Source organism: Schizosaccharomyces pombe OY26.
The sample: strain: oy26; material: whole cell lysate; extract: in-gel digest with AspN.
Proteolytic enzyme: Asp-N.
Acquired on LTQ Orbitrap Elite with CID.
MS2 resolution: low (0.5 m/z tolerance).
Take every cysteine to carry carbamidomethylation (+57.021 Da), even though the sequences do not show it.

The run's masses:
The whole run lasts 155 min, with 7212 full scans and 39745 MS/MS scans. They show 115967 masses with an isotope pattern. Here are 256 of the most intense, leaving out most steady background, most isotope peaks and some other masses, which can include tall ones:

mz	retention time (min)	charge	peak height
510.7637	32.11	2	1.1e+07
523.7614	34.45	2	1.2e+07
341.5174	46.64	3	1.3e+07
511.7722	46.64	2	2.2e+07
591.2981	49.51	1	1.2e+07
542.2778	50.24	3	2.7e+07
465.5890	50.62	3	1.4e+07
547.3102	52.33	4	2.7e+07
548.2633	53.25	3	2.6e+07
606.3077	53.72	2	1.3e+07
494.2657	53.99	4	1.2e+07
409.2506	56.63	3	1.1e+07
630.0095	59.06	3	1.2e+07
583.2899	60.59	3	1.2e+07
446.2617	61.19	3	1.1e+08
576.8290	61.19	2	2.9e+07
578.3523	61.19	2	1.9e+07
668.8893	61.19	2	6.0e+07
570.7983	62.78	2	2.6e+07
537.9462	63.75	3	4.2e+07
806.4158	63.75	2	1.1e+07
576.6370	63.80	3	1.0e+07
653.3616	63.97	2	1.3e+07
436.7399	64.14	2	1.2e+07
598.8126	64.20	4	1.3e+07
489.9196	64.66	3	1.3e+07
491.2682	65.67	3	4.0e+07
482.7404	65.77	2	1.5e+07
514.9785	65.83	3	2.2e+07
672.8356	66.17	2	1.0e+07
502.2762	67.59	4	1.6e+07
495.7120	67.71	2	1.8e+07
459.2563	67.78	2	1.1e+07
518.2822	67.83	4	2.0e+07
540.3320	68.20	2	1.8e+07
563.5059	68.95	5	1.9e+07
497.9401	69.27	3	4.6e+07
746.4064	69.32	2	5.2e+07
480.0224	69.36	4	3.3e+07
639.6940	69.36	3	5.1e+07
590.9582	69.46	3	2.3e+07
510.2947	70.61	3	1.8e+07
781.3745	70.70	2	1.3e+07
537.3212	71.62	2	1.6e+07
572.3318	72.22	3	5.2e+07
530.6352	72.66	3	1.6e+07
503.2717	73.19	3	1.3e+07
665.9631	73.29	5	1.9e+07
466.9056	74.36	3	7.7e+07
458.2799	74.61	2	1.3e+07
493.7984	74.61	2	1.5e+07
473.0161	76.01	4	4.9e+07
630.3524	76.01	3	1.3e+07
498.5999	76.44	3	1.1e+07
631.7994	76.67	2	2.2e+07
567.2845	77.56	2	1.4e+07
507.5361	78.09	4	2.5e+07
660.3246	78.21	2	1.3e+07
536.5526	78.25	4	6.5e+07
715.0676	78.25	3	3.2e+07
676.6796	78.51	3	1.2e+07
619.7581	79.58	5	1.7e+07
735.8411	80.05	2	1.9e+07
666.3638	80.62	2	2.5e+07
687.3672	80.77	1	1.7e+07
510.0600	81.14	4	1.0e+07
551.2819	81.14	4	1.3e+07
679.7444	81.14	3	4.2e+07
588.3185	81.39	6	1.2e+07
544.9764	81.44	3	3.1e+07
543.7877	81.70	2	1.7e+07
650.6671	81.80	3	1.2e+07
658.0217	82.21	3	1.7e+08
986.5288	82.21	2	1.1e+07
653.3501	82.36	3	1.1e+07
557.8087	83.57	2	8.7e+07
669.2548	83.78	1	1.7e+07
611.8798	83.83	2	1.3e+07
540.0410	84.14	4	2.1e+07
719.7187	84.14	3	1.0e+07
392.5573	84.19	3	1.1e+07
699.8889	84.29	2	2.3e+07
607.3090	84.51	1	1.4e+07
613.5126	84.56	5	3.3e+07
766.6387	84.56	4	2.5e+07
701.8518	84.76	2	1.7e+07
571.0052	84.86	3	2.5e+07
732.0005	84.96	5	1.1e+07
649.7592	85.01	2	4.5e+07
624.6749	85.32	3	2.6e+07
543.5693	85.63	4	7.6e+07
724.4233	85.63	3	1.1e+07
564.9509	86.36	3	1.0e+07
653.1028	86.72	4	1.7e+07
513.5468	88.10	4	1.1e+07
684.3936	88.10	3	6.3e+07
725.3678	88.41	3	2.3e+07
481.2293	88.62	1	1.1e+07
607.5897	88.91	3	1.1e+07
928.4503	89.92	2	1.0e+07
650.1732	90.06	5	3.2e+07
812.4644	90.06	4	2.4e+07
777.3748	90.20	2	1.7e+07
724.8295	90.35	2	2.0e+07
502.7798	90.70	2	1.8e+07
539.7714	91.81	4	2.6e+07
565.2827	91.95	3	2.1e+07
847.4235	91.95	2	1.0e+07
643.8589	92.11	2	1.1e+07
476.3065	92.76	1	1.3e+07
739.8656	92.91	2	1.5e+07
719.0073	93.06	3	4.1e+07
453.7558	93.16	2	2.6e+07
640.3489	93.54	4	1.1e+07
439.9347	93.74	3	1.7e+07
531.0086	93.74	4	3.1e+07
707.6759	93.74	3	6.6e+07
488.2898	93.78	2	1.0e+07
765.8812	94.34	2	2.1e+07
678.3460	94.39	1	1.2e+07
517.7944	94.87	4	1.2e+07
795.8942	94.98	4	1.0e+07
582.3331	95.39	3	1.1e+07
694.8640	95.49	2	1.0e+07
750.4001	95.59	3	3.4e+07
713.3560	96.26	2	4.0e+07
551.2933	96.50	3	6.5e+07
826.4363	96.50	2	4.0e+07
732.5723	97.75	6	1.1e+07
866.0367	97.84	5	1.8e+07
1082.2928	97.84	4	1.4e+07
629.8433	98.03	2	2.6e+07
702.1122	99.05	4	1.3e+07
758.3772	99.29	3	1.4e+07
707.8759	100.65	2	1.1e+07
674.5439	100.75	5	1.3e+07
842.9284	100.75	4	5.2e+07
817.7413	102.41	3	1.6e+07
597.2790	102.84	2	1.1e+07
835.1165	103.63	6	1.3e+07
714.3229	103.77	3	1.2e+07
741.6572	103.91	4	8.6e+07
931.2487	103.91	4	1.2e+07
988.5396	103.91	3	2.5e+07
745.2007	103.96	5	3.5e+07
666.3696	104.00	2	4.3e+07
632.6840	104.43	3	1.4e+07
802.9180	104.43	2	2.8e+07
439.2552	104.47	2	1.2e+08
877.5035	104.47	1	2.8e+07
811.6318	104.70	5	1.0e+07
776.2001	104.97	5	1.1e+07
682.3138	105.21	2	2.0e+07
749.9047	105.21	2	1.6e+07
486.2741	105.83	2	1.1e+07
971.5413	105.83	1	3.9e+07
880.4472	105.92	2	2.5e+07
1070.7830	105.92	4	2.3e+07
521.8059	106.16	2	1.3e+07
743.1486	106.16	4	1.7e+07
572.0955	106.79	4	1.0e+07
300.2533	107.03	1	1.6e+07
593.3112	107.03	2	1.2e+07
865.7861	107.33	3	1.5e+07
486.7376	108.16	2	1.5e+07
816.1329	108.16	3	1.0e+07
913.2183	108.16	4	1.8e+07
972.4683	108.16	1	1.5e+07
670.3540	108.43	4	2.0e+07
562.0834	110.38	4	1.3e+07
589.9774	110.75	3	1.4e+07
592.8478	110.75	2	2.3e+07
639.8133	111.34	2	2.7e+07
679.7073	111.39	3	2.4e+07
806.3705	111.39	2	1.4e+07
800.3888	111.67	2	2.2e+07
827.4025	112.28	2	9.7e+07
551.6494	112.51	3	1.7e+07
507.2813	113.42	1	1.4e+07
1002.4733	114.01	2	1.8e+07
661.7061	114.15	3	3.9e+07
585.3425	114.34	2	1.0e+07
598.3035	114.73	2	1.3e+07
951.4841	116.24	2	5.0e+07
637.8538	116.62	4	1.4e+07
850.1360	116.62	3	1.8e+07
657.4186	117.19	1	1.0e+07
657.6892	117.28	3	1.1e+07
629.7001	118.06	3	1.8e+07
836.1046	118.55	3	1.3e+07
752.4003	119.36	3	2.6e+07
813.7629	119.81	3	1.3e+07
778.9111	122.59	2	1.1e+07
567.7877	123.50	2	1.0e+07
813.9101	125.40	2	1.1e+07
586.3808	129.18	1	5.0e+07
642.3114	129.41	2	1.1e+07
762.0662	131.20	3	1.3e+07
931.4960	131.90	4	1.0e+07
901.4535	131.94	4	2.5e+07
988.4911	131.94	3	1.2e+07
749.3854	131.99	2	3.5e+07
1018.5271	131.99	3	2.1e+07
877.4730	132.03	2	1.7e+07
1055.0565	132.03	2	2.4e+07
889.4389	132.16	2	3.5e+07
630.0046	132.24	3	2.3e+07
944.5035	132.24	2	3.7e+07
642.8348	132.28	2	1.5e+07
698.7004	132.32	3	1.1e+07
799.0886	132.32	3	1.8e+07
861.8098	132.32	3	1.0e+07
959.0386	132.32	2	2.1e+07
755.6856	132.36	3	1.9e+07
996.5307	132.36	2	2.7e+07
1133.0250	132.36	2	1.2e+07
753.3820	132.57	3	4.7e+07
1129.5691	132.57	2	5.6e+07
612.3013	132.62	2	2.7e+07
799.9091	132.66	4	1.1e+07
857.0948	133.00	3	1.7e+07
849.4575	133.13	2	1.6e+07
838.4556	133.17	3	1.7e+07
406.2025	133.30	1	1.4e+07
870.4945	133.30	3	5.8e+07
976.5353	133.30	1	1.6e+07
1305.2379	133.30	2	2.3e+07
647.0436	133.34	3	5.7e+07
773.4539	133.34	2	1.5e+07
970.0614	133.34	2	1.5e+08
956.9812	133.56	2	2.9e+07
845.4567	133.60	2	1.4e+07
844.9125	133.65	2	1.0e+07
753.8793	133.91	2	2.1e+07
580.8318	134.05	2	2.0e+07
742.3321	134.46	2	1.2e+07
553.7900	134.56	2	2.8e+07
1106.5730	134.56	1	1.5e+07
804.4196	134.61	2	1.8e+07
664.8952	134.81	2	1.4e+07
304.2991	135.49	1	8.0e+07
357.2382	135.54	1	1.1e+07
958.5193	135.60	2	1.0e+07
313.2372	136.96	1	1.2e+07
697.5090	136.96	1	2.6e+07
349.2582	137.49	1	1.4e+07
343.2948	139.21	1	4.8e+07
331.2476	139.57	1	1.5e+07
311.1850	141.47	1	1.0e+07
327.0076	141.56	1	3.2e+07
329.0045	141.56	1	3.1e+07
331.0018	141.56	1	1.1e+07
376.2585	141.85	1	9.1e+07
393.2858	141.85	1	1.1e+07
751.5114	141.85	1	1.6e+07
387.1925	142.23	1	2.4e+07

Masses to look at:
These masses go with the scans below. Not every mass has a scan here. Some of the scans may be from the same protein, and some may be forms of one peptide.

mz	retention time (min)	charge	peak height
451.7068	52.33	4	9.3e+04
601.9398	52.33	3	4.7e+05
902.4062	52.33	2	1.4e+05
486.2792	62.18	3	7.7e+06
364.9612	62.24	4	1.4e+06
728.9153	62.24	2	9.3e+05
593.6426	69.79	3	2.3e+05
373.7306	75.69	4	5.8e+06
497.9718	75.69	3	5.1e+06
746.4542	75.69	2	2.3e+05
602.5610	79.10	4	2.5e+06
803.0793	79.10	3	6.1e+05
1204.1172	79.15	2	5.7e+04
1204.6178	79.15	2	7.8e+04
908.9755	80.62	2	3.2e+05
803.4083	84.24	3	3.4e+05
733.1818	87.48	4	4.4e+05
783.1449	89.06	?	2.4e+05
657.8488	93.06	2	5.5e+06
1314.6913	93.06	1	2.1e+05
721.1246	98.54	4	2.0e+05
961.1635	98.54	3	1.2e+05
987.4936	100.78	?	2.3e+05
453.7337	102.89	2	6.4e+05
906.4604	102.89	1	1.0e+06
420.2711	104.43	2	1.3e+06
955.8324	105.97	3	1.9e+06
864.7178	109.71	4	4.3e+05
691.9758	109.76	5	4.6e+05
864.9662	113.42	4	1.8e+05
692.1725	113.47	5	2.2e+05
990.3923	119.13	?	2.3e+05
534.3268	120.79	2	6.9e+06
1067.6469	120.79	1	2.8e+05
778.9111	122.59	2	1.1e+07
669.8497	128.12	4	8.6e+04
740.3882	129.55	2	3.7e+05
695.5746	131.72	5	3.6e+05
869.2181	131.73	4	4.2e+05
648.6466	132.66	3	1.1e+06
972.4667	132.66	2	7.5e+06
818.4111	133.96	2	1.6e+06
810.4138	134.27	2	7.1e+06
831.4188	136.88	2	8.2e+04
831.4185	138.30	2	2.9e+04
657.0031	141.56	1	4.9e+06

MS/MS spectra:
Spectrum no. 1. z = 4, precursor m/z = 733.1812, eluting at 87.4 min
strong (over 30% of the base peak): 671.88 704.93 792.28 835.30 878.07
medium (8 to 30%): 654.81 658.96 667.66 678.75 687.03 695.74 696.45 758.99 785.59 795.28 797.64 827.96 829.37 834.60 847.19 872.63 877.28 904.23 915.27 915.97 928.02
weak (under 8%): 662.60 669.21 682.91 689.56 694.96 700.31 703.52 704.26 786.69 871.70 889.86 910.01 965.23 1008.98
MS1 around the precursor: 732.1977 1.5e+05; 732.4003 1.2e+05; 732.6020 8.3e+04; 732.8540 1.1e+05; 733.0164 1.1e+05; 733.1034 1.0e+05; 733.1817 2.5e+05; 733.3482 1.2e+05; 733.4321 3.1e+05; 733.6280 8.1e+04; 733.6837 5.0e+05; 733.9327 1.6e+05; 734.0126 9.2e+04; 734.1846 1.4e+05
Likeliest peptide: DALKEVLKRALVHDGLARGIREASKAL
Confidence: 0.90
Source protein: Small ribosomal subunit protein eS12A (rps1201, O14062)
Fragment annotation:
671.88: y13++
835.30: y23+++
792.28: y22+++
795.28: b14++
758.99: y21+++
797.64: y15++
847.19: y16++

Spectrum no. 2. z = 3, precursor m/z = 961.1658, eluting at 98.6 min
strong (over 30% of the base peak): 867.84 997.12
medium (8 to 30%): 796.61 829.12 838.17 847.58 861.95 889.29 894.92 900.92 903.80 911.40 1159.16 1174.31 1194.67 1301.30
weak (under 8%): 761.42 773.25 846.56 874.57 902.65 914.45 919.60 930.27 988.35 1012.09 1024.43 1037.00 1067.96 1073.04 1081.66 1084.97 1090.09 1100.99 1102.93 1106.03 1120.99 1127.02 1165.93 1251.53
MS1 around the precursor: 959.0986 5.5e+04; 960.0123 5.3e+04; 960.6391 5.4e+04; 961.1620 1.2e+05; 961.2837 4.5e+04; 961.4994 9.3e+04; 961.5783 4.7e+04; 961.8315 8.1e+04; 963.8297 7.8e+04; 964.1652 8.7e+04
Likeliest peptide: DHLKPEVVM[Oxidation]EVVEATKGNPNIANVVY
Confidence: 0.90
Source protein: Uncharacterized hydrolase C25B8.12c (SPAC25B8.12c, Q9UTA6)
Fragment annotation:
867.84: b24+++
997.12: b18++
1159.16: b21++
889.29: y8+
847.58: b15++
1301.30: b24++
911.40: b16++
761.42: b13++
1081.66: y20++

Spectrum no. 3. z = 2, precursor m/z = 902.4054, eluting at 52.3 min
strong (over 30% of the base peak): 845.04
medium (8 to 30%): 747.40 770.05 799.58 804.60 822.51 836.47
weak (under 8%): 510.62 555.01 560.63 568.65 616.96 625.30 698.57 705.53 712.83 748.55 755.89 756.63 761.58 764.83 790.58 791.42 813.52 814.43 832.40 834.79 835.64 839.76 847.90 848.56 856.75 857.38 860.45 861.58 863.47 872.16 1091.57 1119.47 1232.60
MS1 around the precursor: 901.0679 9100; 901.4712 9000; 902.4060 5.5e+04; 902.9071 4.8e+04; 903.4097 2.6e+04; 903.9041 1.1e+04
Likeliest peptide: DRRQAHLCVLCESC
Confidence: 0.99
Source protein: Small ribosomal subunit protein eS12A (rps1201, O14062) (or a close relative)
Fragment annotation:
845.04: y13++
770.05: b12++
747.40: b6-NH3+
804.60: b13-H2O++
555.01: y4+
1232.60: b10-NH3+
860.45: b7-NH3+
748.55: b6-NH3+ 13C
861.58: b7-NH3+ 13C
1119.47: b9-NH3+

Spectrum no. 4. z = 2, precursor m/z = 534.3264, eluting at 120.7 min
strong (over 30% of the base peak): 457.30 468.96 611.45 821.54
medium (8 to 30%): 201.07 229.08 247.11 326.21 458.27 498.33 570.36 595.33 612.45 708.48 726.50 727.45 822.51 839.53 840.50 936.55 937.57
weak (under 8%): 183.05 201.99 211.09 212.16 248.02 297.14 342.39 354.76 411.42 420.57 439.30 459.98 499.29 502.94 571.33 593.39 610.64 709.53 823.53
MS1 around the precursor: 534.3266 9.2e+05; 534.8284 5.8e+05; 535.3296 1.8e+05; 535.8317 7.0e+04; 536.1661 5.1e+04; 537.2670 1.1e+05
Likeliest peptide: DLIRIPLDL
Confidence: 0.99
Source protein: Uncharacterized hydrolase C25B8.12c (SPAC25B8.12c, Q9UTA6)
Fragment annotation:
611.45: b5+
457.30: y4+
468.96: b8++
821.54: b7+
936.55: b8+
839.53: y7+
498.33: b4+
201.07: a2+
612.45: b5+ 13C
726.50: y6+
708.48: b6+
570.36: y5+
247.11: y2+
229.08: b2+
458.27: y4+ 13C
937.57: b8+ 13C
840.50: y7+ 13C
727.45: y6+ 13C
571.33: y5+ 13C
439.30: y4-H2O+
499.29: b4+ 13C
420.57: y7++
211.09: b2-H2O+
593.39: b5-H2O+

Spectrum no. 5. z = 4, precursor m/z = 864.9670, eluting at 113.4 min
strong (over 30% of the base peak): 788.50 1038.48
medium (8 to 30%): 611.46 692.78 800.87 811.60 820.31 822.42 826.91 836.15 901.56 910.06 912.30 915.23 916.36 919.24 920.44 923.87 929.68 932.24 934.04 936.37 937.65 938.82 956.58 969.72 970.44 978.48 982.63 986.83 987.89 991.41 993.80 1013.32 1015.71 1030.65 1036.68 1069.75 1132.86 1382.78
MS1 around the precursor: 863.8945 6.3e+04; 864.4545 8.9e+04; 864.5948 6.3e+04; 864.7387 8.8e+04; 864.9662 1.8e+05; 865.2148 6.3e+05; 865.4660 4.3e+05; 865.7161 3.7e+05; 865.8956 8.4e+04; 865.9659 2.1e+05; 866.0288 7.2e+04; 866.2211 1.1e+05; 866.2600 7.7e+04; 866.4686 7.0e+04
Likeliest peptide: DLIRIPLDLDAFPAAHVN[Deamidated]GCVLYNKGKIVYA
Confidence: 0.40
Alternative assignments: DLIRIPLDLDAFPAAHVNGCVLYN[Deamidated]KGKIVYA (prob. 0.05); something else (prob. 0.55)
Source protein: Uncharacterized hydrolase C25B8.12c (SPAC25B8.12c, Q9UTA6), if the peptide is right
Fragment annotation (top candidate):
1038.48: y19++
611.46: b5+
929.68: b17++
1382.78: b12+
1015.71: b19++
811.60: b15++

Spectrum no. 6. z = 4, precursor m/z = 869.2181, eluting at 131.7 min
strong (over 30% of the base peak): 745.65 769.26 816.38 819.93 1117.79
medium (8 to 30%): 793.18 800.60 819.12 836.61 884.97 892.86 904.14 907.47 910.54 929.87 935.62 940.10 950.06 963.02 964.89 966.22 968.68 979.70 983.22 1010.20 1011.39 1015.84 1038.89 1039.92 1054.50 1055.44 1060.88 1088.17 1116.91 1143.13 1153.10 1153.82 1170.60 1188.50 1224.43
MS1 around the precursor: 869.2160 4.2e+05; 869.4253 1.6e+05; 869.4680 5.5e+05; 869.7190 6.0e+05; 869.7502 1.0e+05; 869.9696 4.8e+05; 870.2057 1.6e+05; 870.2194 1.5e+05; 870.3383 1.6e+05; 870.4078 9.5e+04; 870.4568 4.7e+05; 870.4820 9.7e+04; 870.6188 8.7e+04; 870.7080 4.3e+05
Likeliest peptide: DVVEEVEVEAAAPETVSVEDALKEVLKRALVH
Confidence: 0.90
Source protein: Small ribosomal subunit protein eS12A (rps1201, O14062)
Fragment annotation:
769.26: y21+++
816.38: y23+++
935.62: y8+
904.14: y16++
1188.50: y22++
1170.60: b11+
836.61: y7+

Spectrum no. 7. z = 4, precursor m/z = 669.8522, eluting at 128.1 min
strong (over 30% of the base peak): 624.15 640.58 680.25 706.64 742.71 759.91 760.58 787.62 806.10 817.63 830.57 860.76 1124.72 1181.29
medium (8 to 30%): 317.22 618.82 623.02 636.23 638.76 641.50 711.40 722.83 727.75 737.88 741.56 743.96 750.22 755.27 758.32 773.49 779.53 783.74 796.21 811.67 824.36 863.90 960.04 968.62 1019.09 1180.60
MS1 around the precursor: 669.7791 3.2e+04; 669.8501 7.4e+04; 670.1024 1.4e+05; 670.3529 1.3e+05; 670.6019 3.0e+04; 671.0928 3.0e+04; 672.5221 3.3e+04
Likeliest peptide: DQEAYVKLVEALCAESETPLIKVA
Confidence: 0.90
Source protein: Small ribosomal subunit protein eS12A (rps1201, O14062)
Fragment annotation:
640.58: y6+
760.58: b13++
706.64: b6+
830.57: b22+++
680.25: b12++
624.15: b11++
860.76: b15++
1019.09: b18++
641.50: y6+ 13C
317.22: y3+
741.56: y7+
1180.60: b21++
796.21: b14++
968.62: b17++

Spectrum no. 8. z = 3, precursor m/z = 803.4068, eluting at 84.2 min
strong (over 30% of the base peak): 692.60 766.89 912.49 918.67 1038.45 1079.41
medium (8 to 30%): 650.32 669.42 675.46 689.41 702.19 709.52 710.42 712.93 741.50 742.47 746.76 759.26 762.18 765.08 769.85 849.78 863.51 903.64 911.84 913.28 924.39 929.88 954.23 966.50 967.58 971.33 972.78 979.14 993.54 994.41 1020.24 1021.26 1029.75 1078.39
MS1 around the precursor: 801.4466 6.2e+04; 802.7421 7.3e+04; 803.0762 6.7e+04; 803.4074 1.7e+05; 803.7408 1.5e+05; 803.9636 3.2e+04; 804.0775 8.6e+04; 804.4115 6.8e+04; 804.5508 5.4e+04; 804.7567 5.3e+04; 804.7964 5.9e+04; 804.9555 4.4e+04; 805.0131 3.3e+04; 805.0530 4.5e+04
Likeliest peptide: DAFPAAHVN[Deamidated]GCVLYNKGKIVYA
Confidence: 0.80
Alternative assignments: something else (prob. 0.20)
Source protein: Uncharacterized hydrolase C25B8.12c (SPAC25B8.12c, Q9UTA6), if the peptide is right
Fragment annotation:
692.60: y19+++
1038.45: y19++
918.67: y16++
954.23: y17++
710.42: b7+
924.39: b9+
972.78: b18++
650.32: y6+

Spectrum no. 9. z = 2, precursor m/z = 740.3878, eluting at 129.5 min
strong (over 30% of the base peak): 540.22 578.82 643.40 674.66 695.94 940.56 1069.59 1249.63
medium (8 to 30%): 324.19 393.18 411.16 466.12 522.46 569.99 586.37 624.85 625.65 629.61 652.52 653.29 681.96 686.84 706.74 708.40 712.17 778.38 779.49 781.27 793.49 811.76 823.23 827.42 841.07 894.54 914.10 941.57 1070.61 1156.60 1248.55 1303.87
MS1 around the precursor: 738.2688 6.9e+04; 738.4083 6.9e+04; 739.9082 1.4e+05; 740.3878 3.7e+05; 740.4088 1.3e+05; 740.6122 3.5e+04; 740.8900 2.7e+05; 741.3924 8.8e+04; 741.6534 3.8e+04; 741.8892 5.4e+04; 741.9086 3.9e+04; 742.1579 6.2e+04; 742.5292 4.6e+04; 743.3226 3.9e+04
Likeliest peptide: DSAALQKLLESFSA
Confidence: 0.99
Source protein: Small ribosomal subunit protein eS12A (rps1201, O14062)
Fragment annotation:
940.56: b9+
1069.59: b10+
695.94: b13++
540.22: y5+
578.82: b11++
1070.61: b10+ 13C
827.42: b8+
586.37: b6+
941.57: b9+ 13C
1156.60: b11+
411.16: y4+
653.29: y6+
652.52: b12++
393.18: y4-H2O+
894.54: y8+
324.19: y3+

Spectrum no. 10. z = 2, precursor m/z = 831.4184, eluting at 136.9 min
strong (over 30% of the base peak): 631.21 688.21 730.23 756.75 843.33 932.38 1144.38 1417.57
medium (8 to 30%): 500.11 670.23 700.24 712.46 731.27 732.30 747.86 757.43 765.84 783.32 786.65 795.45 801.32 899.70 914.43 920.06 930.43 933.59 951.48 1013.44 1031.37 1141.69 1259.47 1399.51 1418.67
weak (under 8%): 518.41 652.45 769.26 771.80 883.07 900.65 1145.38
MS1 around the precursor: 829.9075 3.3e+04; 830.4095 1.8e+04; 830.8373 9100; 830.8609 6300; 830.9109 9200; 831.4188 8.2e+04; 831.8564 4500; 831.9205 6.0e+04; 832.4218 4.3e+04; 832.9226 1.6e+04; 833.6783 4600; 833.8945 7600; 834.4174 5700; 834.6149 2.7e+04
Likeliest peptide: [Acetyl]-DTLQMVISDVDGTLL
Confidence: 0.90
Source protein: Uncharacterized hydrolase C25B8.12c (SPAC25B8.12c, Q9UTA6)
Fragment annotation:
730.23: b6+
631.21: b5+
932.38: y9+
1417.57: b13+
843.33: b7+
1144.38: b10+
801.32: y8-H2O+
930.43: b8+
1013.44: y10-H2O+
914.43: y9-H2O+
500.11: b4+
731.27: b6+ 13C
1031.37: y10+
1418.67: b13+ 13C
732.30: y7+
1399.51: b13-H2O+
1259.47: b11+
1145.38: b10+ 13C

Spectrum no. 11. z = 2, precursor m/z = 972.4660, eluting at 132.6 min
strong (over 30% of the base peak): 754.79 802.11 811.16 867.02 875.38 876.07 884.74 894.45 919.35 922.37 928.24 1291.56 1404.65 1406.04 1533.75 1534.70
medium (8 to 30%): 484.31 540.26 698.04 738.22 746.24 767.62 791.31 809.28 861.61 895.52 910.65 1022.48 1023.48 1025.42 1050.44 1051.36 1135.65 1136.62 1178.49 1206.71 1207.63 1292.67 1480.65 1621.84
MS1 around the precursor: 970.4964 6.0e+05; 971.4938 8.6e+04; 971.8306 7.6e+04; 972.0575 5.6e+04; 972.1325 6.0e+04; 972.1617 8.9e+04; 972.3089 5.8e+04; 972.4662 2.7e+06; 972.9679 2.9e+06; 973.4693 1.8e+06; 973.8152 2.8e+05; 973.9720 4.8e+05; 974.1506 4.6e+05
Relative to scan 9, the neutral mass is about 464.16 Da heavier. Recurring here: that scan's y5+ and y8+. Shifted by that mass, divided by the ion's charge: that scan's b6+ to 1050.44 (b10+ here), b8+ to 1291.56 (b12+ here), b9+ to 1404.65 (b13+ here), b10+ to 1533.75 (b14+ here), b11++ to 811.16 (b15++ here).
Likeliest peptide: DYGEDSAALQKLLESFSA
Confidence: 0.99
Source protein: Small ribosomal subunit protein eS12A (rps1201, O14062)
Fragment annotation:
811.16: b15++
1404.65: b13+
1533.75: b14+
1534.70: b14+ 13C
894.45: y8+
922.37: b9+
1291.56: b12+
540.26: y5+
1135.65: y10+
1022.48: y9+
1292.67: b12+ 13C
809.28: b8+
738.22: b7+
1206.71: y11+
1050.44: b10+
767.62: b14++
1051.36: b10+ 13C
1207.63: y11+ 13C
1136.62: y10+ 13C
791.31: b8-H2O+
1023.48: y9+ 13C
895.52: y8+ 13C
1178.49: b11+

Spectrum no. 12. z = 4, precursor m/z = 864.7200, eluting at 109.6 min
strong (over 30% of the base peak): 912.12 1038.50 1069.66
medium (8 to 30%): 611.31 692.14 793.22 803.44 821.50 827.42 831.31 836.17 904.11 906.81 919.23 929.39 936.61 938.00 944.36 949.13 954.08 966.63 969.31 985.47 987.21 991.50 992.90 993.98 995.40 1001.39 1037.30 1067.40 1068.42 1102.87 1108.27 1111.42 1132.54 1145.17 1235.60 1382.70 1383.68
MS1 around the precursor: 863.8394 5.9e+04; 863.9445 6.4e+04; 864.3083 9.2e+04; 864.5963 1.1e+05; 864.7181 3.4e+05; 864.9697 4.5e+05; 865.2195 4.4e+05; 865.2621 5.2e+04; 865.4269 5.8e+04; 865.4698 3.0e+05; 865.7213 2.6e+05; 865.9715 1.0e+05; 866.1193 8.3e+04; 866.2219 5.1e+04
Against scan 4, the neutral mass is about 2388.21 Da heavier. Shared peaks include scan 4's b5+, b7+ and b8+.
Likeliest peptide: DLIRIPLDLDAFPAAHVNGCVLYNKGKIVYA
Confidence: 0.90
Source protein: Uncharacterized hydrolase C25B8.12c (SPAC25B8.12c, Q9UTA6)
Fragment annotation:
1038.50: y9-NH3+
692.14: b12++ or y19+++
936.61: b8+
929.39: b17++
821.50: b7+
1382.70: b12+
1111.42: y20++
1235.60: b11+
611.31: b5+

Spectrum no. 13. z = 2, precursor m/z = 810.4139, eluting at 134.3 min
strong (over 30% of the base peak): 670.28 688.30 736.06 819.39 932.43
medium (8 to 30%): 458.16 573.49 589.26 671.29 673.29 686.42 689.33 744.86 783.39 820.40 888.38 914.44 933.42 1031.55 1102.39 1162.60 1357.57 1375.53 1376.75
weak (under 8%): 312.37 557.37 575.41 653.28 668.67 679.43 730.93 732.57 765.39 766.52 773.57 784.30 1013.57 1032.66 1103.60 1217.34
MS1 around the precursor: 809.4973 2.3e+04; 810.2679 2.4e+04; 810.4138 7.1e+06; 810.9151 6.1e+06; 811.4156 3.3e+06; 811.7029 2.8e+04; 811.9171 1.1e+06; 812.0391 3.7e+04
Against scan 10, the neutral mass is about 42.01 Da lighter. The peaks in common include that scan's y9+ and y10+. Shifted by that mass: that scan's b4+ to 458.16, b5+ to 589.26, b6+ to 688.30, b8+ to 888.38, b10+ to 1102.39.
Likeliest peptide: DTLQMVISDVDGTLL
Confidence: 0.99
Source protein: Uncharacterized hydrolase C25B8.12c (SPAC25B8.12c, Q9UTA6)
Fragment annotation:
688.30: b6+
932.43: y9+
670.28: b6-H2O+
819.39: y8+
1375.53: b13+
783.39: b7-H2O+
933.42: y9+ 13C
589.26: b5+
1102.39: b10+
689.33: b6+ 13C
914.44: y9-H2O+
888.38: b8+
820.40: y8+ 13C
458.16: b4+
1162.60: y11+
1357.57: b13-H2O+
1031.55: y10+
1013.57: y10-H2O+
1032.66: y10+ 13C

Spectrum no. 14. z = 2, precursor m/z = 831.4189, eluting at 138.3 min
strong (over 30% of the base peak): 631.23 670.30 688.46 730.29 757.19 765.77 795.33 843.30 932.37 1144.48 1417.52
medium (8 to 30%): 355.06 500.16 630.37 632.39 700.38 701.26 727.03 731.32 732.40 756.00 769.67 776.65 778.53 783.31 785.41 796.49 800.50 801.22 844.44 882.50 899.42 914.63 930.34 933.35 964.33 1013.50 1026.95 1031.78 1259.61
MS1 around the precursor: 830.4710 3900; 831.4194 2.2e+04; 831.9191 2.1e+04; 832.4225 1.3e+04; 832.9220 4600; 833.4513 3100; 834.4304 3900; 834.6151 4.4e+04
Same precursor as scan 10. The peaks in common include scan 10's b5+, b6+, b7+, b8+, b10+, b11+, b13+ and y9+.
Likeliest peptide: [Acetyl]-DTLQMVISDVDGTLL
Confidence: 0.90
Source protein: Uncharacterized hydrolase C25B8.12c (SPAC25B8.12c, Q9UTA6)
Fragment annotation:
730.29: b6+
932.37: y9+
631.23: b5+
843.30: b7+
1417.52: b13+
1144.48: b10+
930.34: b8+
731.32: b6+ 13C
844.44: b7+ 13C
500.16: b4+
1013.50: y10-H2O+
1259.61: b11+
632.39: b5+ 13C
933.35: y9+ 13C

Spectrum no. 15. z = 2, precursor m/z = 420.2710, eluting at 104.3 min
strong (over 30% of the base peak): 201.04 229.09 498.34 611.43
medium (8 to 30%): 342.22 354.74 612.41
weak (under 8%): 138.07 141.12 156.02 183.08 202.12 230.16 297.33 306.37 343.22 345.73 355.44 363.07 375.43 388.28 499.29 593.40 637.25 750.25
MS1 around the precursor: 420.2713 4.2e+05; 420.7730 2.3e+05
Compared with scan 4, the neutral mass is about 228.11 Da lighter. Moved by the same mass, divided by the ion's charge: that scan's b8++ to 354.74 (b6++ here), y6+ to 498.34 (y4+ here), y7+ to 611.43 (y5+ here).
Likeliest peptide: DLIRIPL
Confidence: 0.85
Alternative assignments: DLLRPLL (prob. 0.10)
Source protein: Uncharacterized hydrolase C25B8.12c (SPAC25B8.12c, Q9UTA6)
Fragment annotation (top candidate):
611.43: y5+
229.09: b2+ or y2+
498.34: y4+
201.04: a2+
612.41: y5+ 13C
342.22: b3+ or y3+
354.74: b6++
499.29: y4+ 13C
345.73: b6-H2O++

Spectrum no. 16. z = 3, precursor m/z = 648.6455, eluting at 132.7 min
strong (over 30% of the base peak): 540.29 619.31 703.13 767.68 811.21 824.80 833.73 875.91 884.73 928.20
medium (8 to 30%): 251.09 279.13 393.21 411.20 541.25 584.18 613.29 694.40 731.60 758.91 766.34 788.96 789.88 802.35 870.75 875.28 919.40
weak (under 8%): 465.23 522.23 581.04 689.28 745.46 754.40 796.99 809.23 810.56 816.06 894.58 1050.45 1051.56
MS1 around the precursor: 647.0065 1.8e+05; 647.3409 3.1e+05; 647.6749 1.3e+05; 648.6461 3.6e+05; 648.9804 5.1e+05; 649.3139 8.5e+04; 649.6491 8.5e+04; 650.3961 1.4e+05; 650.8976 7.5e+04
Same neutral mass as scan 11, at another charge and at about the same time. Shared peaks include scan 11's b8+, b10+, b14++, b15++, y5+ and y8+.
Likeliest peptide: DYGEDSAALQKLLESFSA
Confidence: 0.99
Source protein: Small ribosomal subunit protein eS12A (rps1201, O14062)
Fragment annotation:
767.68: b14++
703.13: b13++
833.73: y16++
540.29: y5+
884.73: b16++
928.20: b17++
811.21: b15++
802.35: b15-NH3++ or b15-H2O++
251.09: a2+
919.40: b17-NH3++ or b17-H2O++
731.60: y14-H2O++
411.20: y4+
279.13: b2+
541.25: y5+ 13C
393.21: y4-H2O+
766.34: y7+
522.23: y5-H2O+
1050.45: b10+
809.23: b8+
1051.56: b10+ 13C
894.58: y8+
465.23: b4+

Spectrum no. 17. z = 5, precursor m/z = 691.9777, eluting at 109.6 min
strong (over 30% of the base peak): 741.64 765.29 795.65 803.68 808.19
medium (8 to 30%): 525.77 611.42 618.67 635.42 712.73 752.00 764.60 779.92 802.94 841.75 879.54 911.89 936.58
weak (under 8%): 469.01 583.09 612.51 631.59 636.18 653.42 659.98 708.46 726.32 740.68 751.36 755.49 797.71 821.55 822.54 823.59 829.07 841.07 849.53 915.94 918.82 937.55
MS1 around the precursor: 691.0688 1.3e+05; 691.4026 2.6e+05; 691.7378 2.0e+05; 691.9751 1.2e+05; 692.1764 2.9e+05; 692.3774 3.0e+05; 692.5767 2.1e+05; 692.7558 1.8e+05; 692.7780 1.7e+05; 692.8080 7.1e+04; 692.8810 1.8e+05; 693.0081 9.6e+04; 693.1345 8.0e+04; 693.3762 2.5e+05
The same neutral mass as scan 12, in a different charge state and at about the same time. Recurring here: that scan's b5+, b7+ and b8+.
Likeliest peptide: DLIRIPLDLDAFPAAHVNGCVLYNKGKIVYA
Confidence: 0.90
Source protein: Uncharacterized hydrolase C25B8.12c (SPAC25B8.12c, Q9UTA6)
Fragment annotation:
618.67: b11++
525.77: b9++
611.42: b5+
936.58: b8+
937.55: b8+ 13C
612.51: b5+ 13C
821.55: b7+
708.46: b6+
822.54: b7+ 13C

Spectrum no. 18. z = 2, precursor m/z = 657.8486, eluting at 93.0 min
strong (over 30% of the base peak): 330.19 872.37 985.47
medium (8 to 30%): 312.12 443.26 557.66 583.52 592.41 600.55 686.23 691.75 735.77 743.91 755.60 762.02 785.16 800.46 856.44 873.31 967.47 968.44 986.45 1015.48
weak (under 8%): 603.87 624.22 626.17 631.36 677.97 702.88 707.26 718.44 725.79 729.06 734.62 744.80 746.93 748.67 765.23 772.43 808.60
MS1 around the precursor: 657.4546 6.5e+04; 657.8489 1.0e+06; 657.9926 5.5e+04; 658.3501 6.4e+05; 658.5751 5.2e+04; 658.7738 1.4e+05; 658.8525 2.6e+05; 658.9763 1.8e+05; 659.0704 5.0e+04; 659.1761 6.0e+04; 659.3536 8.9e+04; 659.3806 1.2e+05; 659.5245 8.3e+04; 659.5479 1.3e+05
Likeliest peptide: [Acetyl]-SAVDKTNNLPTL
Confidence: 0.99
Source protein: Uncharacterized hydrolase C25B8.12c (SPAC25B8.12c, Q9UTA6)
Fragment annotation:
985.47: b9+
330.19: y3+
872.37: b8+
443.26: y4+
968.44: b9-NH3+
986.45: b9+ 13C
312.12: y3-H2O+
1015.48: y9+
592.41: b11++
967.47: b9-H2O+
873.31: b8+ 13C
772.43: y7+
626.17: b6-H2O+

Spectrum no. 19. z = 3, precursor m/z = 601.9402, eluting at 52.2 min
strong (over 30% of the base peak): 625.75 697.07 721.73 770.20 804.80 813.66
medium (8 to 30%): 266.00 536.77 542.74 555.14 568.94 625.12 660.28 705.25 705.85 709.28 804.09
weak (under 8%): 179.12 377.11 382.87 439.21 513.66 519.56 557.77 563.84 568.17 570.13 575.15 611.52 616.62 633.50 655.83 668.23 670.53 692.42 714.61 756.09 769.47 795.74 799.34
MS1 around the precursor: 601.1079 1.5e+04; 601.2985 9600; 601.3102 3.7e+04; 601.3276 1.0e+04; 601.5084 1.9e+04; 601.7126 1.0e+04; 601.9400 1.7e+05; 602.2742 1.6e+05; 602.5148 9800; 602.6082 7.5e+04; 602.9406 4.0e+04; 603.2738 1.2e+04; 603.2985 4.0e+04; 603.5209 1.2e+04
Likeliest peptide: DRRQAHLCVLCESC
Confidence: 0.99
Source protein: Small ribosomal subunit protein eS12A (rps1201, O14062) (or a close relative)
Fragment annotation:
770.20: b12++
813.66: b13++
625.75: b10++
568.94: b9++
542.74: b13+++
705.25: b11++
266.00: y2+
555.14: y4+
439.21: b7++
377.11: y3-H2O+
668.23: y5+
179.12: y1+
382.87: b6++

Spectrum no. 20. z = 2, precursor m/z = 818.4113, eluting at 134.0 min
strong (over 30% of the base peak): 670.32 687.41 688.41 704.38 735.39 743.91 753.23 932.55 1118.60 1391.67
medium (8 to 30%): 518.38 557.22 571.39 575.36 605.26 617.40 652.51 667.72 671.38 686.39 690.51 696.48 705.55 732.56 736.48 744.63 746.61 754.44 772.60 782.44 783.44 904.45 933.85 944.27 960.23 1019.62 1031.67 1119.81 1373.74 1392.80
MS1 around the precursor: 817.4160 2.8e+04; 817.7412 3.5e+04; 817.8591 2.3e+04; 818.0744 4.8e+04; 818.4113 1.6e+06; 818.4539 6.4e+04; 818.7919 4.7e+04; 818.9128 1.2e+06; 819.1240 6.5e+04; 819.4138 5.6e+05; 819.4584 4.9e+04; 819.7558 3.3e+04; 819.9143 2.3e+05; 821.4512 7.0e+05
Relative to scan 13, this peptide measures about 15.99 Da heavier. Shared peaks include scan 13's y9+ and y10+. Moved by the same mass: scan 13's b5+ to 605.26, b6+ to 704.38, b8+ to 904.45, b10+ to 1118.60, b13+ to 1391.67.
Likeliest peptide: DTLQM[Oxidation]VISDVDGTLL
Confidence: 0.90
Source protein: Uncharacterized hydrolase C25B8.12c (SPAC25B8.12c, Q9UTA6)
Fragment annotation:
687.41: b6-NH3+
704.38: b6+
1118.60: b10+
932.55: y9+
1391.67: b13+
1373.74: b13-H2O+
518.38: y5+
904.45: b8+
1392.80: b13+ 13C
686.39: b6-H2O+
1031.67: y10+
1019.62: b9+
617.40: y6+
705.55: b6+ 13C
732.56: y7+
605.26: b5+

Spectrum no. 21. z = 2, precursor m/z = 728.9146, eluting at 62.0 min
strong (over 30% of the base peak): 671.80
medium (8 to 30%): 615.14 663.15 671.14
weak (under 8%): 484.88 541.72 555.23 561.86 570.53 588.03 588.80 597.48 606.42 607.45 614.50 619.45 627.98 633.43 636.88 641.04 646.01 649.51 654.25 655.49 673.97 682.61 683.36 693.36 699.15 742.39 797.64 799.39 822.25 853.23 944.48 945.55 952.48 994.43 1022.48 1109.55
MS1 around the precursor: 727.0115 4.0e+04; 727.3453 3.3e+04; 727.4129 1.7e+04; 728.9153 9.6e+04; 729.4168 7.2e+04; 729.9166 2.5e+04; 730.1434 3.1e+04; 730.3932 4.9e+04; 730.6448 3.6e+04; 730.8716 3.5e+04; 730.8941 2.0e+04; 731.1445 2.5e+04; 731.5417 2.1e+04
Likeliest peptide: DGLARGIREASKAL
Confidence: 0.99
Source protein: Small ribosomal subunit protein eS12A (rps1201, O14062) (or a close relative)
Fragment annotation:
671.80: y13++
627.98: b12++
944.48: y9+
683.36: b7+
945.55: y9+ 13C

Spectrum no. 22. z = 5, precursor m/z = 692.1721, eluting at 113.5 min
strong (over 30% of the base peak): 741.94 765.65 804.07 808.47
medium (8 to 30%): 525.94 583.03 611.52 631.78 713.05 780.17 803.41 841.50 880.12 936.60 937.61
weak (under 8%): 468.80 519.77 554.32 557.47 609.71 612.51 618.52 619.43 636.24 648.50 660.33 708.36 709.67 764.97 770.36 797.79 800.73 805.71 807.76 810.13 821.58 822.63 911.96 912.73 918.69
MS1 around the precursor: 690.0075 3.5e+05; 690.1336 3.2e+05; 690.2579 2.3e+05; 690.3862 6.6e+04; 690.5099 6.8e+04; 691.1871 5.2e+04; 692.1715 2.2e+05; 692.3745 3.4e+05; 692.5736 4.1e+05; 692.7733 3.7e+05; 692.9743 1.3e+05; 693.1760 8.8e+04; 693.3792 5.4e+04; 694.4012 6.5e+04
Compared with scan 17, the neutral mass is about 0.97 Da heavier. The peaks in common include that scan's b5+, b6+, b7+ and b8+.
Likeliest peptide: DLIRIPLDLDAFPAAHVN[Deamidated]GCVLYNKGKIVYA
Confidence: 0.55
Alternative assignments: DLIRIPLDLDAFPAAHVNGCVLYN[Deamidated]KGKIVYA (prob. 0.10); something else (prob. 0.35)
Source protein: Uncharacterized hydrolase C25B8.12c (SPAC25B8.12c, Q9UTA6), if the peptide is right
Fragment annotation (top candidate):
880.12: b16++
936.60: b8+
937.61: b8+ 13C
611.52: b5+
841.50: y23+++ or y15-NH3++
583.03: b10++
708.36: b6+
821.58: b7+

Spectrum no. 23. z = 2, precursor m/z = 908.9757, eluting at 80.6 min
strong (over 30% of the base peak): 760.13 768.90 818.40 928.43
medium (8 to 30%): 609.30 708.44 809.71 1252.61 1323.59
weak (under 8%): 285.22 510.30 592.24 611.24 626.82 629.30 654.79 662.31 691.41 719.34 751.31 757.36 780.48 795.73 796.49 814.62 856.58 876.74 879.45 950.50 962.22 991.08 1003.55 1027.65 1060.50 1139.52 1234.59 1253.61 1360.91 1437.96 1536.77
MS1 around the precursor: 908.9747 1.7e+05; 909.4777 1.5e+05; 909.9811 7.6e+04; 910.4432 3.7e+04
Likeliest peptide: EVVEATKGNPNIANVVY
Confidence: 0.99
Source protein: Uncharacterized hydrolase C25B8.12c (SPAC25B8.12c, Q9UTA6)
Fragment annotation:
768.90: b15++
818.40: b16++
928.43: b9+
760.13: b15-H2O++
1252.61: b12+
809.71: b16-H2O++ or b16-NH3++
1323.59: b13+
1060.50: y10+
757.36: b7+
719.34: b14++
510.30: b5-H2O+
1536.77: b15+
629.30: b6+
662.31: b13++
1139.52: b11+
1253.61: b12+ 13C
626.82: b12++
1234.59: b12-H2O+
1003.55: y9+
611.24: b6-H2O+

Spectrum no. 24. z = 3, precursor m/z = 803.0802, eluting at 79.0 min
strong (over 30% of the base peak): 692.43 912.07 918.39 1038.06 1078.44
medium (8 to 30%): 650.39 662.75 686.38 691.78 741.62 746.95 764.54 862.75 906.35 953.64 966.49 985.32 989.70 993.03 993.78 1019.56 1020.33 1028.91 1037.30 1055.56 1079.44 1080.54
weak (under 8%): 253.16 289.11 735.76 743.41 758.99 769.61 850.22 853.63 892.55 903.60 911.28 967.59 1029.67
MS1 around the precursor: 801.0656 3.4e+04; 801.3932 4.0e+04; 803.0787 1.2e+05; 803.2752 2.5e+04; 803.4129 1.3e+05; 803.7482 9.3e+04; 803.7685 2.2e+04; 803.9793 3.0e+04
Likeliest peptide: DAFPAAHVNGCVLYNKGKIVYA
Confidence: 0.90
Source protein: Uncharacterized hydrolase C25B8.12c (SPAC25B8.12c, Q9UTA6)
Fragment annotation:
692.43: y19+++ or b7-H2O+
1078.44: b20++
918.39: y16++
953.64: y17++
1019.56: b19-H2O++
906.35: b9-NH3+
1055.56: y9+
650.39: y6+
892.55: y8+
253.16: y2+

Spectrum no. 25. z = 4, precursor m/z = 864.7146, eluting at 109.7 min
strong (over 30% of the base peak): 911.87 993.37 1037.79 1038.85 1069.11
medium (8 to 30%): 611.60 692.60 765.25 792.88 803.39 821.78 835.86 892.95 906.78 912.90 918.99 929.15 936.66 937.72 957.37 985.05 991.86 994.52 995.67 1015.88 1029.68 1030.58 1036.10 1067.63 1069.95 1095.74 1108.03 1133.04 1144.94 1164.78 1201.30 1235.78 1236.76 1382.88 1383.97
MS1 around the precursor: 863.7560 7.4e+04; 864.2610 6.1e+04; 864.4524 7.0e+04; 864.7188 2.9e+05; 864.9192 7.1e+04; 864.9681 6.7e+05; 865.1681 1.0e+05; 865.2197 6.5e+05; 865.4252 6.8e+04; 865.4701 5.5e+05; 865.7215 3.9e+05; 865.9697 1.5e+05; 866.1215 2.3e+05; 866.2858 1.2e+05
The same precursor as scan 12 and at about the same time. Recurring here: scan 12's b5+, b8+, b11+ and b12+.
Likeliest peptide: DLIRIPLDLDAFPAAHVNGCVLYNKGKIVYA
Confidence: 0.90
Source protein: Uncharacterized hydrolase C25B8.12c (SPAC25B8.12c, Q9UTA6)
Fragment annotation:
1037.79: y19++
936.66: b8+
1235.78: b11+
937.72: b8+ 13C
1236.76: b11+ 13C
1382.88: b12+
1201.30: b22++
1144.94: b21++
1164.78: b10+
1383.97: b12+ 13C
611.60: b5+

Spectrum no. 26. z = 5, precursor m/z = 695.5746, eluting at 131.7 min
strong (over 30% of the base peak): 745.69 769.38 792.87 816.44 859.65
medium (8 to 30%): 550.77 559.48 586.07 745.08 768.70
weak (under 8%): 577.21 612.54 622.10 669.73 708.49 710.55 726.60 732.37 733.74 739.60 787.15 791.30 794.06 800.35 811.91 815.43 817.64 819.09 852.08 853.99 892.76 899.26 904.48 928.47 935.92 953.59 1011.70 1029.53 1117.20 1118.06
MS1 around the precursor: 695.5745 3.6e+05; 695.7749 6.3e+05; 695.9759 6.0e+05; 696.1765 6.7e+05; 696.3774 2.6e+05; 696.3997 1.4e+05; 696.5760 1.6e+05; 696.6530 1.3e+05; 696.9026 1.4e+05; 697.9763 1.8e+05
Likeliest peptide: DVVEEVEVEAAAPETVSVEDALKEVLKRALVH
Confidence: 0.90
Source protein: Small ribosomal subunit protein eS12A (rps1201, O14062)
Fragment annotation:
816.44: y23+++
792.87: y22+++
745.08: y20+++
768.70: y21+++
586.07: b11++
800.35: b7+
953.59: y17++
1117.20: y20++

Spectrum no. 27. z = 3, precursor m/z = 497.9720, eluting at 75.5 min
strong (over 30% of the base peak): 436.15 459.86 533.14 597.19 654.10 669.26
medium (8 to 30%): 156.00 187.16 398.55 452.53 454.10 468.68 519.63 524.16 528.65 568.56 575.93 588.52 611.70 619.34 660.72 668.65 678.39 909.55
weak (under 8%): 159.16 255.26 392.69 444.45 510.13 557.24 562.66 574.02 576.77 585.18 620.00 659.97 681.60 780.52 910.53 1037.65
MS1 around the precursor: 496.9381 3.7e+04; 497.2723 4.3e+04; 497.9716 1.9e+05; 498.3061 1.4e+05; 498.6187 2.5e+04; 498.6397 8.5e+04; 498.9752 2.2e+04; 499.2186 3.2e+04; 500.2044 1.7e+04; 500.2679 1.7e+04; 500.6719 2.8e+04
Likeliest peptide: DALKEVLKRALVH
Confidence: 0.99
Source protein: Small ribosomal subunit protein eS12A (rps1201, O14062)
Fragment annotation:
597.19: y10++
669.26: b12++
459.86: y12+++
533.14: y9++
436.15: y11+++
156.00: y1+
468.68: y8++
398.55: y10+++
619.34: b11++
187.16: b2+
159.16: a2+
562.66: b10++
557.24: b5+
255.26: y2+
659.97: b12-H2O++

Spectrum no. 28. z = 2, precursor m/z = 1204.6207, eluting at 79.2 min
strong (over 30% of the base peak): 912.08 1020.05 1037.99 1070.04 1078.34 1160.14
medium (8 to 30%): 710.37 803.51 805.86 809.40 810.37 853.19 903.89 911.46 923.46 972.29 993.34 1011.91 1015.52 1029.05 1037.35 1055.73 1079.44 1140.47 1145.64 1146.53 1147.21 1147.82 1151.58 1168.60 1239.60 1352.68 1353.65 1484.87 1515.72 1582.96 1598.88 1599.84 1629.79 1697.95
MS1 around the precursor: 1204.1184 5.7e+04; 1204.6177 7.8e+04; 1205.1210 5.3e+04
Likeliest peptide: DAFPAAHVNGCVLYNKGKIVYA as its M+1 isotope
Confidence: 0.99
Source protein: Uncharacterized hydrolase C25B8.12c (SPAC25B8.12c, Q9UTA6)
Fragment annotation:
1078.34: b20++
1037.99: y19++
809.40: b8+
710.37: b7+
1352.68: b13+
1598.88: y14+
1515.72: b14+
1599.84: y14+ 13C
1239.60: b12+
1353.65: b13+ 13C
1168.60: y10+
1629.79: b15+
923.46: b9+
1697.95: y15+
810.37: b8+ 13C
1055.73: y9+
1140.47: b11+
1484.87: y13+

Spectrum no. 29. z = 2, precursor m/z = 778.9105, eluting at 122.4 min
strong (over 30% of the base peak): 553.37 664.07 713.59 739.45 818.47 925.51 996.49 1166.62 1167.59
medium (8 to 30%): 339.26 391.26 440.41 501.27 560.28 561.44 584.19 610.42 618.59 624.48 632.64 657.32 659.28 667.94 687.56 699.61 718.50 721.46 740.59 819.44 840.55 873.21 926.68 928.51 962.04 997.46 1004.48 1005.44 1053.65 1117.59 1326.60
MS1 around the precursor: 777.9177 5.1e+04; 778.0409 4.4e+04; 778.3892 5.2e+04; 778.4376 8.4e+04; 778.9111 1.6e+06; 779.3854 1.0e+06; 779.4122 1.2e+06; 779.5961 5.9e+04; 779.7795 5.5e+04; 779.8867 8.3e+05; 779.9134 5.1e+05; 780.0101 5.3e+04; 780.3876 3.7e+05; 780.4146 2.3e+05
Likeliest peptide: DPKVLGEWAGLCVL
Confidence: 0.99
Source protein: Small ribosomal subunit protein eS12A (rps1201, O14062)
Fragment annotation:
713.59: b13++
739.45: b7+
1166.62: b11+
818.47: y7+
996.49: b9+
553.37: b5+
1167.59: b11+ 13C
925.51: b8+
664.07: b12++ or y12-H2O++
1004.48: y9+
721.46: b7-H2O+ or y13++
391.26: y3+
997.46: b9+ 13C
740.59: b7+ 13C
819.44: y7+ 13C
561.44: y5+
1326.60: b12+
926.68: b8+ 13C
1005.44: y9+ 13C
440.41: b4+
1053.65: b10+
1117.59: y10+
610.42: b6+

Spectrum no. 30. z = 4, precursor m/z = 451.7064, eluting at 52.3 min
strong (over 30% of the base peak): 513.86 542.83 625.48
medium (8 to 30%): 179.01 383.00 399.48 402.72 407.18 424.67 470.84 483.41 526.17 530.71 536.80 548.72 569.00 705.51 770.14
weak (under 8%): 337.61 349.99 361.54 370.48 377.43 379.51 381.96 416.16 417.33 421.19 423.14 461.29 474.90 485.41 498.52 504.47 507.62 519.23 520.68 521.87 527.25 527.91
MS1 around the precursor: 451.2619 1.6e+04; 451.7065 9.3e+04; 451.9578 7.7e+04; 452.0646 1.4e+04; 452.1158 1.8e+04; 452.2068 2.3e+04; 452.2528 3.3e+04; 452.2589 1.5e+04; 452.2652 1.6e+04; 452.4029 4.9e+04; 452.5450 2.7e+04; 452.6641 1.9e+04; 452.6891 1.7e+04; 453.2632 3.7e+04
The same neutral mass as scan 19, in a different charge state and at about the same time. The peaks in common include scan 19's b6++, b9++, b10++, b11++, b12++, b13+++ and y1+.
Likeliest peptide: DRRQAHLCVLCESC
Confidence: 0.98
Source protein: Small ribosomal subunit protein eS12A (rps1201, O14062) (or a close relative)
Fragment annotation:
542.83: b13+++
625.48: b10++
513.86: b12+++
569.00: b9++
179.01: y1+
383.00: b6++
705.51: b11++
470.84: b11+++
770.14: b12++
519.23: b8++

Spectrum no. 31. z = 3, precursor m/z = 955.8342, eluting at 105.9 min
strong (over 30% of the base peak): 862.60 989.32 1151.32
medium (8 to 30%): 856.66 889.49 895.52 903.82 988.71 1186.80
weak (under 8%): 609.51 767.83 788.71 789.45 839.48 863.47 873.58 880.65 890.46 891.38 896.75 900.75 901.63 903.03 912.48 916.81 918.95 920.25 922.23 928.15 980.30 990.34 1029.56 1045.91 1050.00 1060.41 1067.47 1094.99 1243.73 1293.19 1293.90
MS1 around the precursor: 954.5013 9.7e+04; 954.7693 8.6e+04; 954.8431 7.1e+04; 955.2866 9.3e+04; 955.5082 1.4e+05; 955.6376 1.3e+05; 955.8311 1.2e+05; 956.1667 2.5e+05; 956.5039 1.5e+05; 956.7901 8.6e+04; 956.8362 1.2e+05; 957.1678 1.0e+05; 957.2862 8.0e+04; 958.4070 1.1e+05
Relative to scan 2, this peptide measures about 15.99 Da lighter. Shared peaks include that scan's y8+. Shifted by that mass, divided by the ion's charge: that scan's b16++ to 903.82, b18++ to 989.32, b21++ to 1151.32, b24+++ to 862.60.
Likeliest peptide: DHLKPEVVMEVVEATKGNPNIANVVY
Confidence: 0.90
Source protein: Uncharacterized hydrolase C25B8.12c (SPAC25B8.12c, Q9UTA6)
Fragment annotation:
862.60: b24+++
989.32: b18++
1151.32: b21++
889.49: y8+
1186.80: y22++ or b22++
856.66: b24-H2O+++
903.82: b16++
890.46: y8+ 13C

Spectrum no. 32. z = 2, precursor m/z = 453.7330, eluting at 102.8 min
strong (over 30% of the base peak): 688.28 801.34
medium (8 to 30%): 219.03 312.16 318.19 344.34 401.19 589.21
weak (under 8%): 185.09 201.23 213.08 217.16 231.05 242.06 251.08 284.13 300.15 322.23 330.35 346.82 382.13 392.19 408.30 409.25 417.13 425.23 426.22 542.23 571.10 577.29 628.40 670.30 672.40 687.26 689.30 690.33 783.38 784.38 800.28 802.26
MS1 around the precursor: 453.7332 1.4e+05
Against scan 13, the neutral mass is about 713.36 Da lighter. Shared peaks include that scan's b5+ and b6+. Moved by the same mass: scan 13's y9+ to 219.03 (y2+ here), y10+ to 318.19 (y3+ here).
Likeliest peptide: DTLQMVIS
Confidence: 0.99
Source protein: Uncharacterized hydrolase C25B8.12c (SPAC25B8.12c, Q9UTA6)
Fragment annotation:
801.34: b7+
688.28: b6+
219.03: y2+
589.21: b5+
312.16: b3-H2O+
318.19: y3+
670.30: b6-H2O+
802.26: b7+ 13C
783.38: b7-H2O+
690.33: y6+
577.29: y5+
689.30: b6+ 13C
217.16: b2+
672.40: y6-H2O+
300.15: y3-H2O+

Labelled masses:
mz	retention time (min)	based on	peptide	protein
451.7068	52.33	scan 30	DRRQAHLCVLCESC	rps1201 (or a close relative)
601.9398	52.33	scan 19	DRRQAHLCVLCESC	rps1201 (or a close relative)
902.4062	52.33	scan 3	DRRQAHLCVLCESC	rps1201 (or a close relative)
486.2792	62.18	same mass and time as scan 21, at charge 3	DGLARGIREASKAL	rps1201 (or a close relative)
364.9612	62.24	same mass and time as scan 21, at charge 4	DGLARGIREASKAL	rps1201 (or a close relative)
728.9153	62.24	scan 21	DGLARGIREASKAL	rps1201 (or a close relative)
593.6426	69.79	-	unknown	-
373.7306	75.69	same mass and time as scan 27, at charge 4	DALKEVLKRALVH	rps1201
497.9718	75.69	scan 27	DALKEVLKRALVH	rps1201
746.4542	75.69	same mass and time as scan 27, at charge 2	DALKEVLKRALVH	rps1201
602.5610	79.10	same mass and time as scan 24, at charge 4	DAFPAAHVNGCVLYNKGKIVYA	SPAC25B8.12c
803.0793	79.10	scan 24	DAFPAAHVNGCVLYNKGKIVYA	SPAC25B8.12c
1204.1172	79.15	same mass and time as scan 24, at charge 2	DAFPAAHVNGCVLYNKGKIVYA	SPAC25B8.12c
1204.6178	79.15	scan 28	DAFPAAHVNGCVLYNKGKIVYA as its M+1 isotope	SPAC25B8.12c
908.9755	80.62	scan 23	EVVEATKGNPNIANVVY	SPAC25B8.12c
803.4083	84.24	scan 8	DAFPAAHVN[Deamidated]GCVLYNKGKIVYA (uncertain)	SPAC25B8.12c, if the peptide is right
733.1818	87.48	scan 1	DALKEVLKRALVHDGLARGIREASKAL	rps1201
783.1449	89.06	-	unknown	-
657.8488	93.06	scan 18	[Acetyl]-SAVDKTNNLPTL	SPAC25B8.12c
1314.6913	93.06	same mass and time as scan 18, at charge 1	[Acetyl]-SAVDKTNNLPTL	SPAC25B8.12c
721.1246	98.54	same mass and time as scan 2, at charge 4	DHLKPEVVM[Oxidation]EVVEATKGNPNIANVVY	SPAC25B8.12c
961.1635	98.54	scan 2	DHLKPEVVM[Oxidation]EVVEATKGNPNIANVVY	SPAC25B8.12c
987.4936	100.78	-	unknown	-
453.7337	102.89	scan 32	DTLQMVIS	SPAC25B8.12c
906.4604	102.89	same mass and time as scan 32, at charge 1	DTLQMVIS	SPAC25B8.12c
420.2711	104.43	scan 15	DLIRIPL	SPAC25B8.12c
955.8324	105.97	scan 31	DHLKPEVVMEVVEATKGNPNIANVVY	SPAC25B8.12c
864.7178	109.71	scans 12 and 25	DLIRIPLDLDAFPAAHVNGCVLYNKGKIVYA	SPAC25B8.12c
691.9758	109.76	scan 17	DLIRIPLDLDAFPAAHVNGCVLYNKGKIVYA	SPAC25B8.12c
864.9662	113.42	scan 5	DLIRIPLDLDAFPAAHVN[Deamidated]GCVLYNKGKIVYA (only a guess)	SPAC25B8.12c, if the peptide is right
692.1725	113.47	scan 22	DLIRIPLDLDAFPAAHVN[Deamidated]GCVLYNKGKIVYA (uncertain)	SPAC25B8.12c, if the peptide is right
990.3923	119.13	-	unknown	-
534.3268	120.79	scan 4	DLIRIPLDL	SPAC25B8.12c
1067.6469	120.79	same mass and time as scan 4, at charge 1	DLIRIPLDL	SPAC25B8.12c
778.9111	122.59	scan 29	DPKVLGEWAGLCVL	rps1201
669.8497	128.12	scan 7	DQEAYVKLVEALCAESETPLIKVA	rps1201
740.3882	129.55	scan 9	DSAALQKLLESFSA	rps1201
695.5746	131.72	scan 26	DVVEEVEVEAAAPETVSVEDALKEVLKRALVH	rps1201
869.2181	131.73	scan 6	DVVEEVEVEAAAPETVSVEDALKEVLKRALVH	rps1201
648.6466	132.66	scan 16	DYGEDSAALQKLLESFSA	rps1201
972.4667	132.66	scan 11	DYGEDSAALQKLLESFSA	rps1201
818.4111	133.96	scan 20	DTLQM[Oxidation]VISDVDGTLL	SPAC25B8.12c
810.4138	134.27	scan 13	DTLQMVISDVDGTLL	SPAC25B8.12c
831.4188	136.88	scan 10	[Acetyl]-DTLQMVISDVDGTLL	SPAC25B8.12c
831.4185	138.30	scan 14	[Acetyl]-DTLQMVISDVDGTLL	SPAC25B8.12c
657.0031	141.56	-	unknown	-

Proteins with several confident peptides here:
- Scans 1, 3, 6, 7, 9, 11, 16, 19, 21, 26, 27, 29 and 30: 9 peptides of Small ribosomal subunit protein eS12A (rps1201, O14062). These scans cover residues 12-109 and 128-145 of its 145 residues. 2 of the peptides could also come from a close relative.
- Scans 2, 4, 10, 12, 13, 14, 15, 17, 18, 20, 23, 24, 25, 28, 31 and 32: 9 peptides of Uncharacterized hydrolase C25B8.12c (SPAC25B8.12c, Q9UTA6). These scans cover residues 2-28 and 66-122 of its 303 residues. Scans 5, 8 and 22 may belong here too.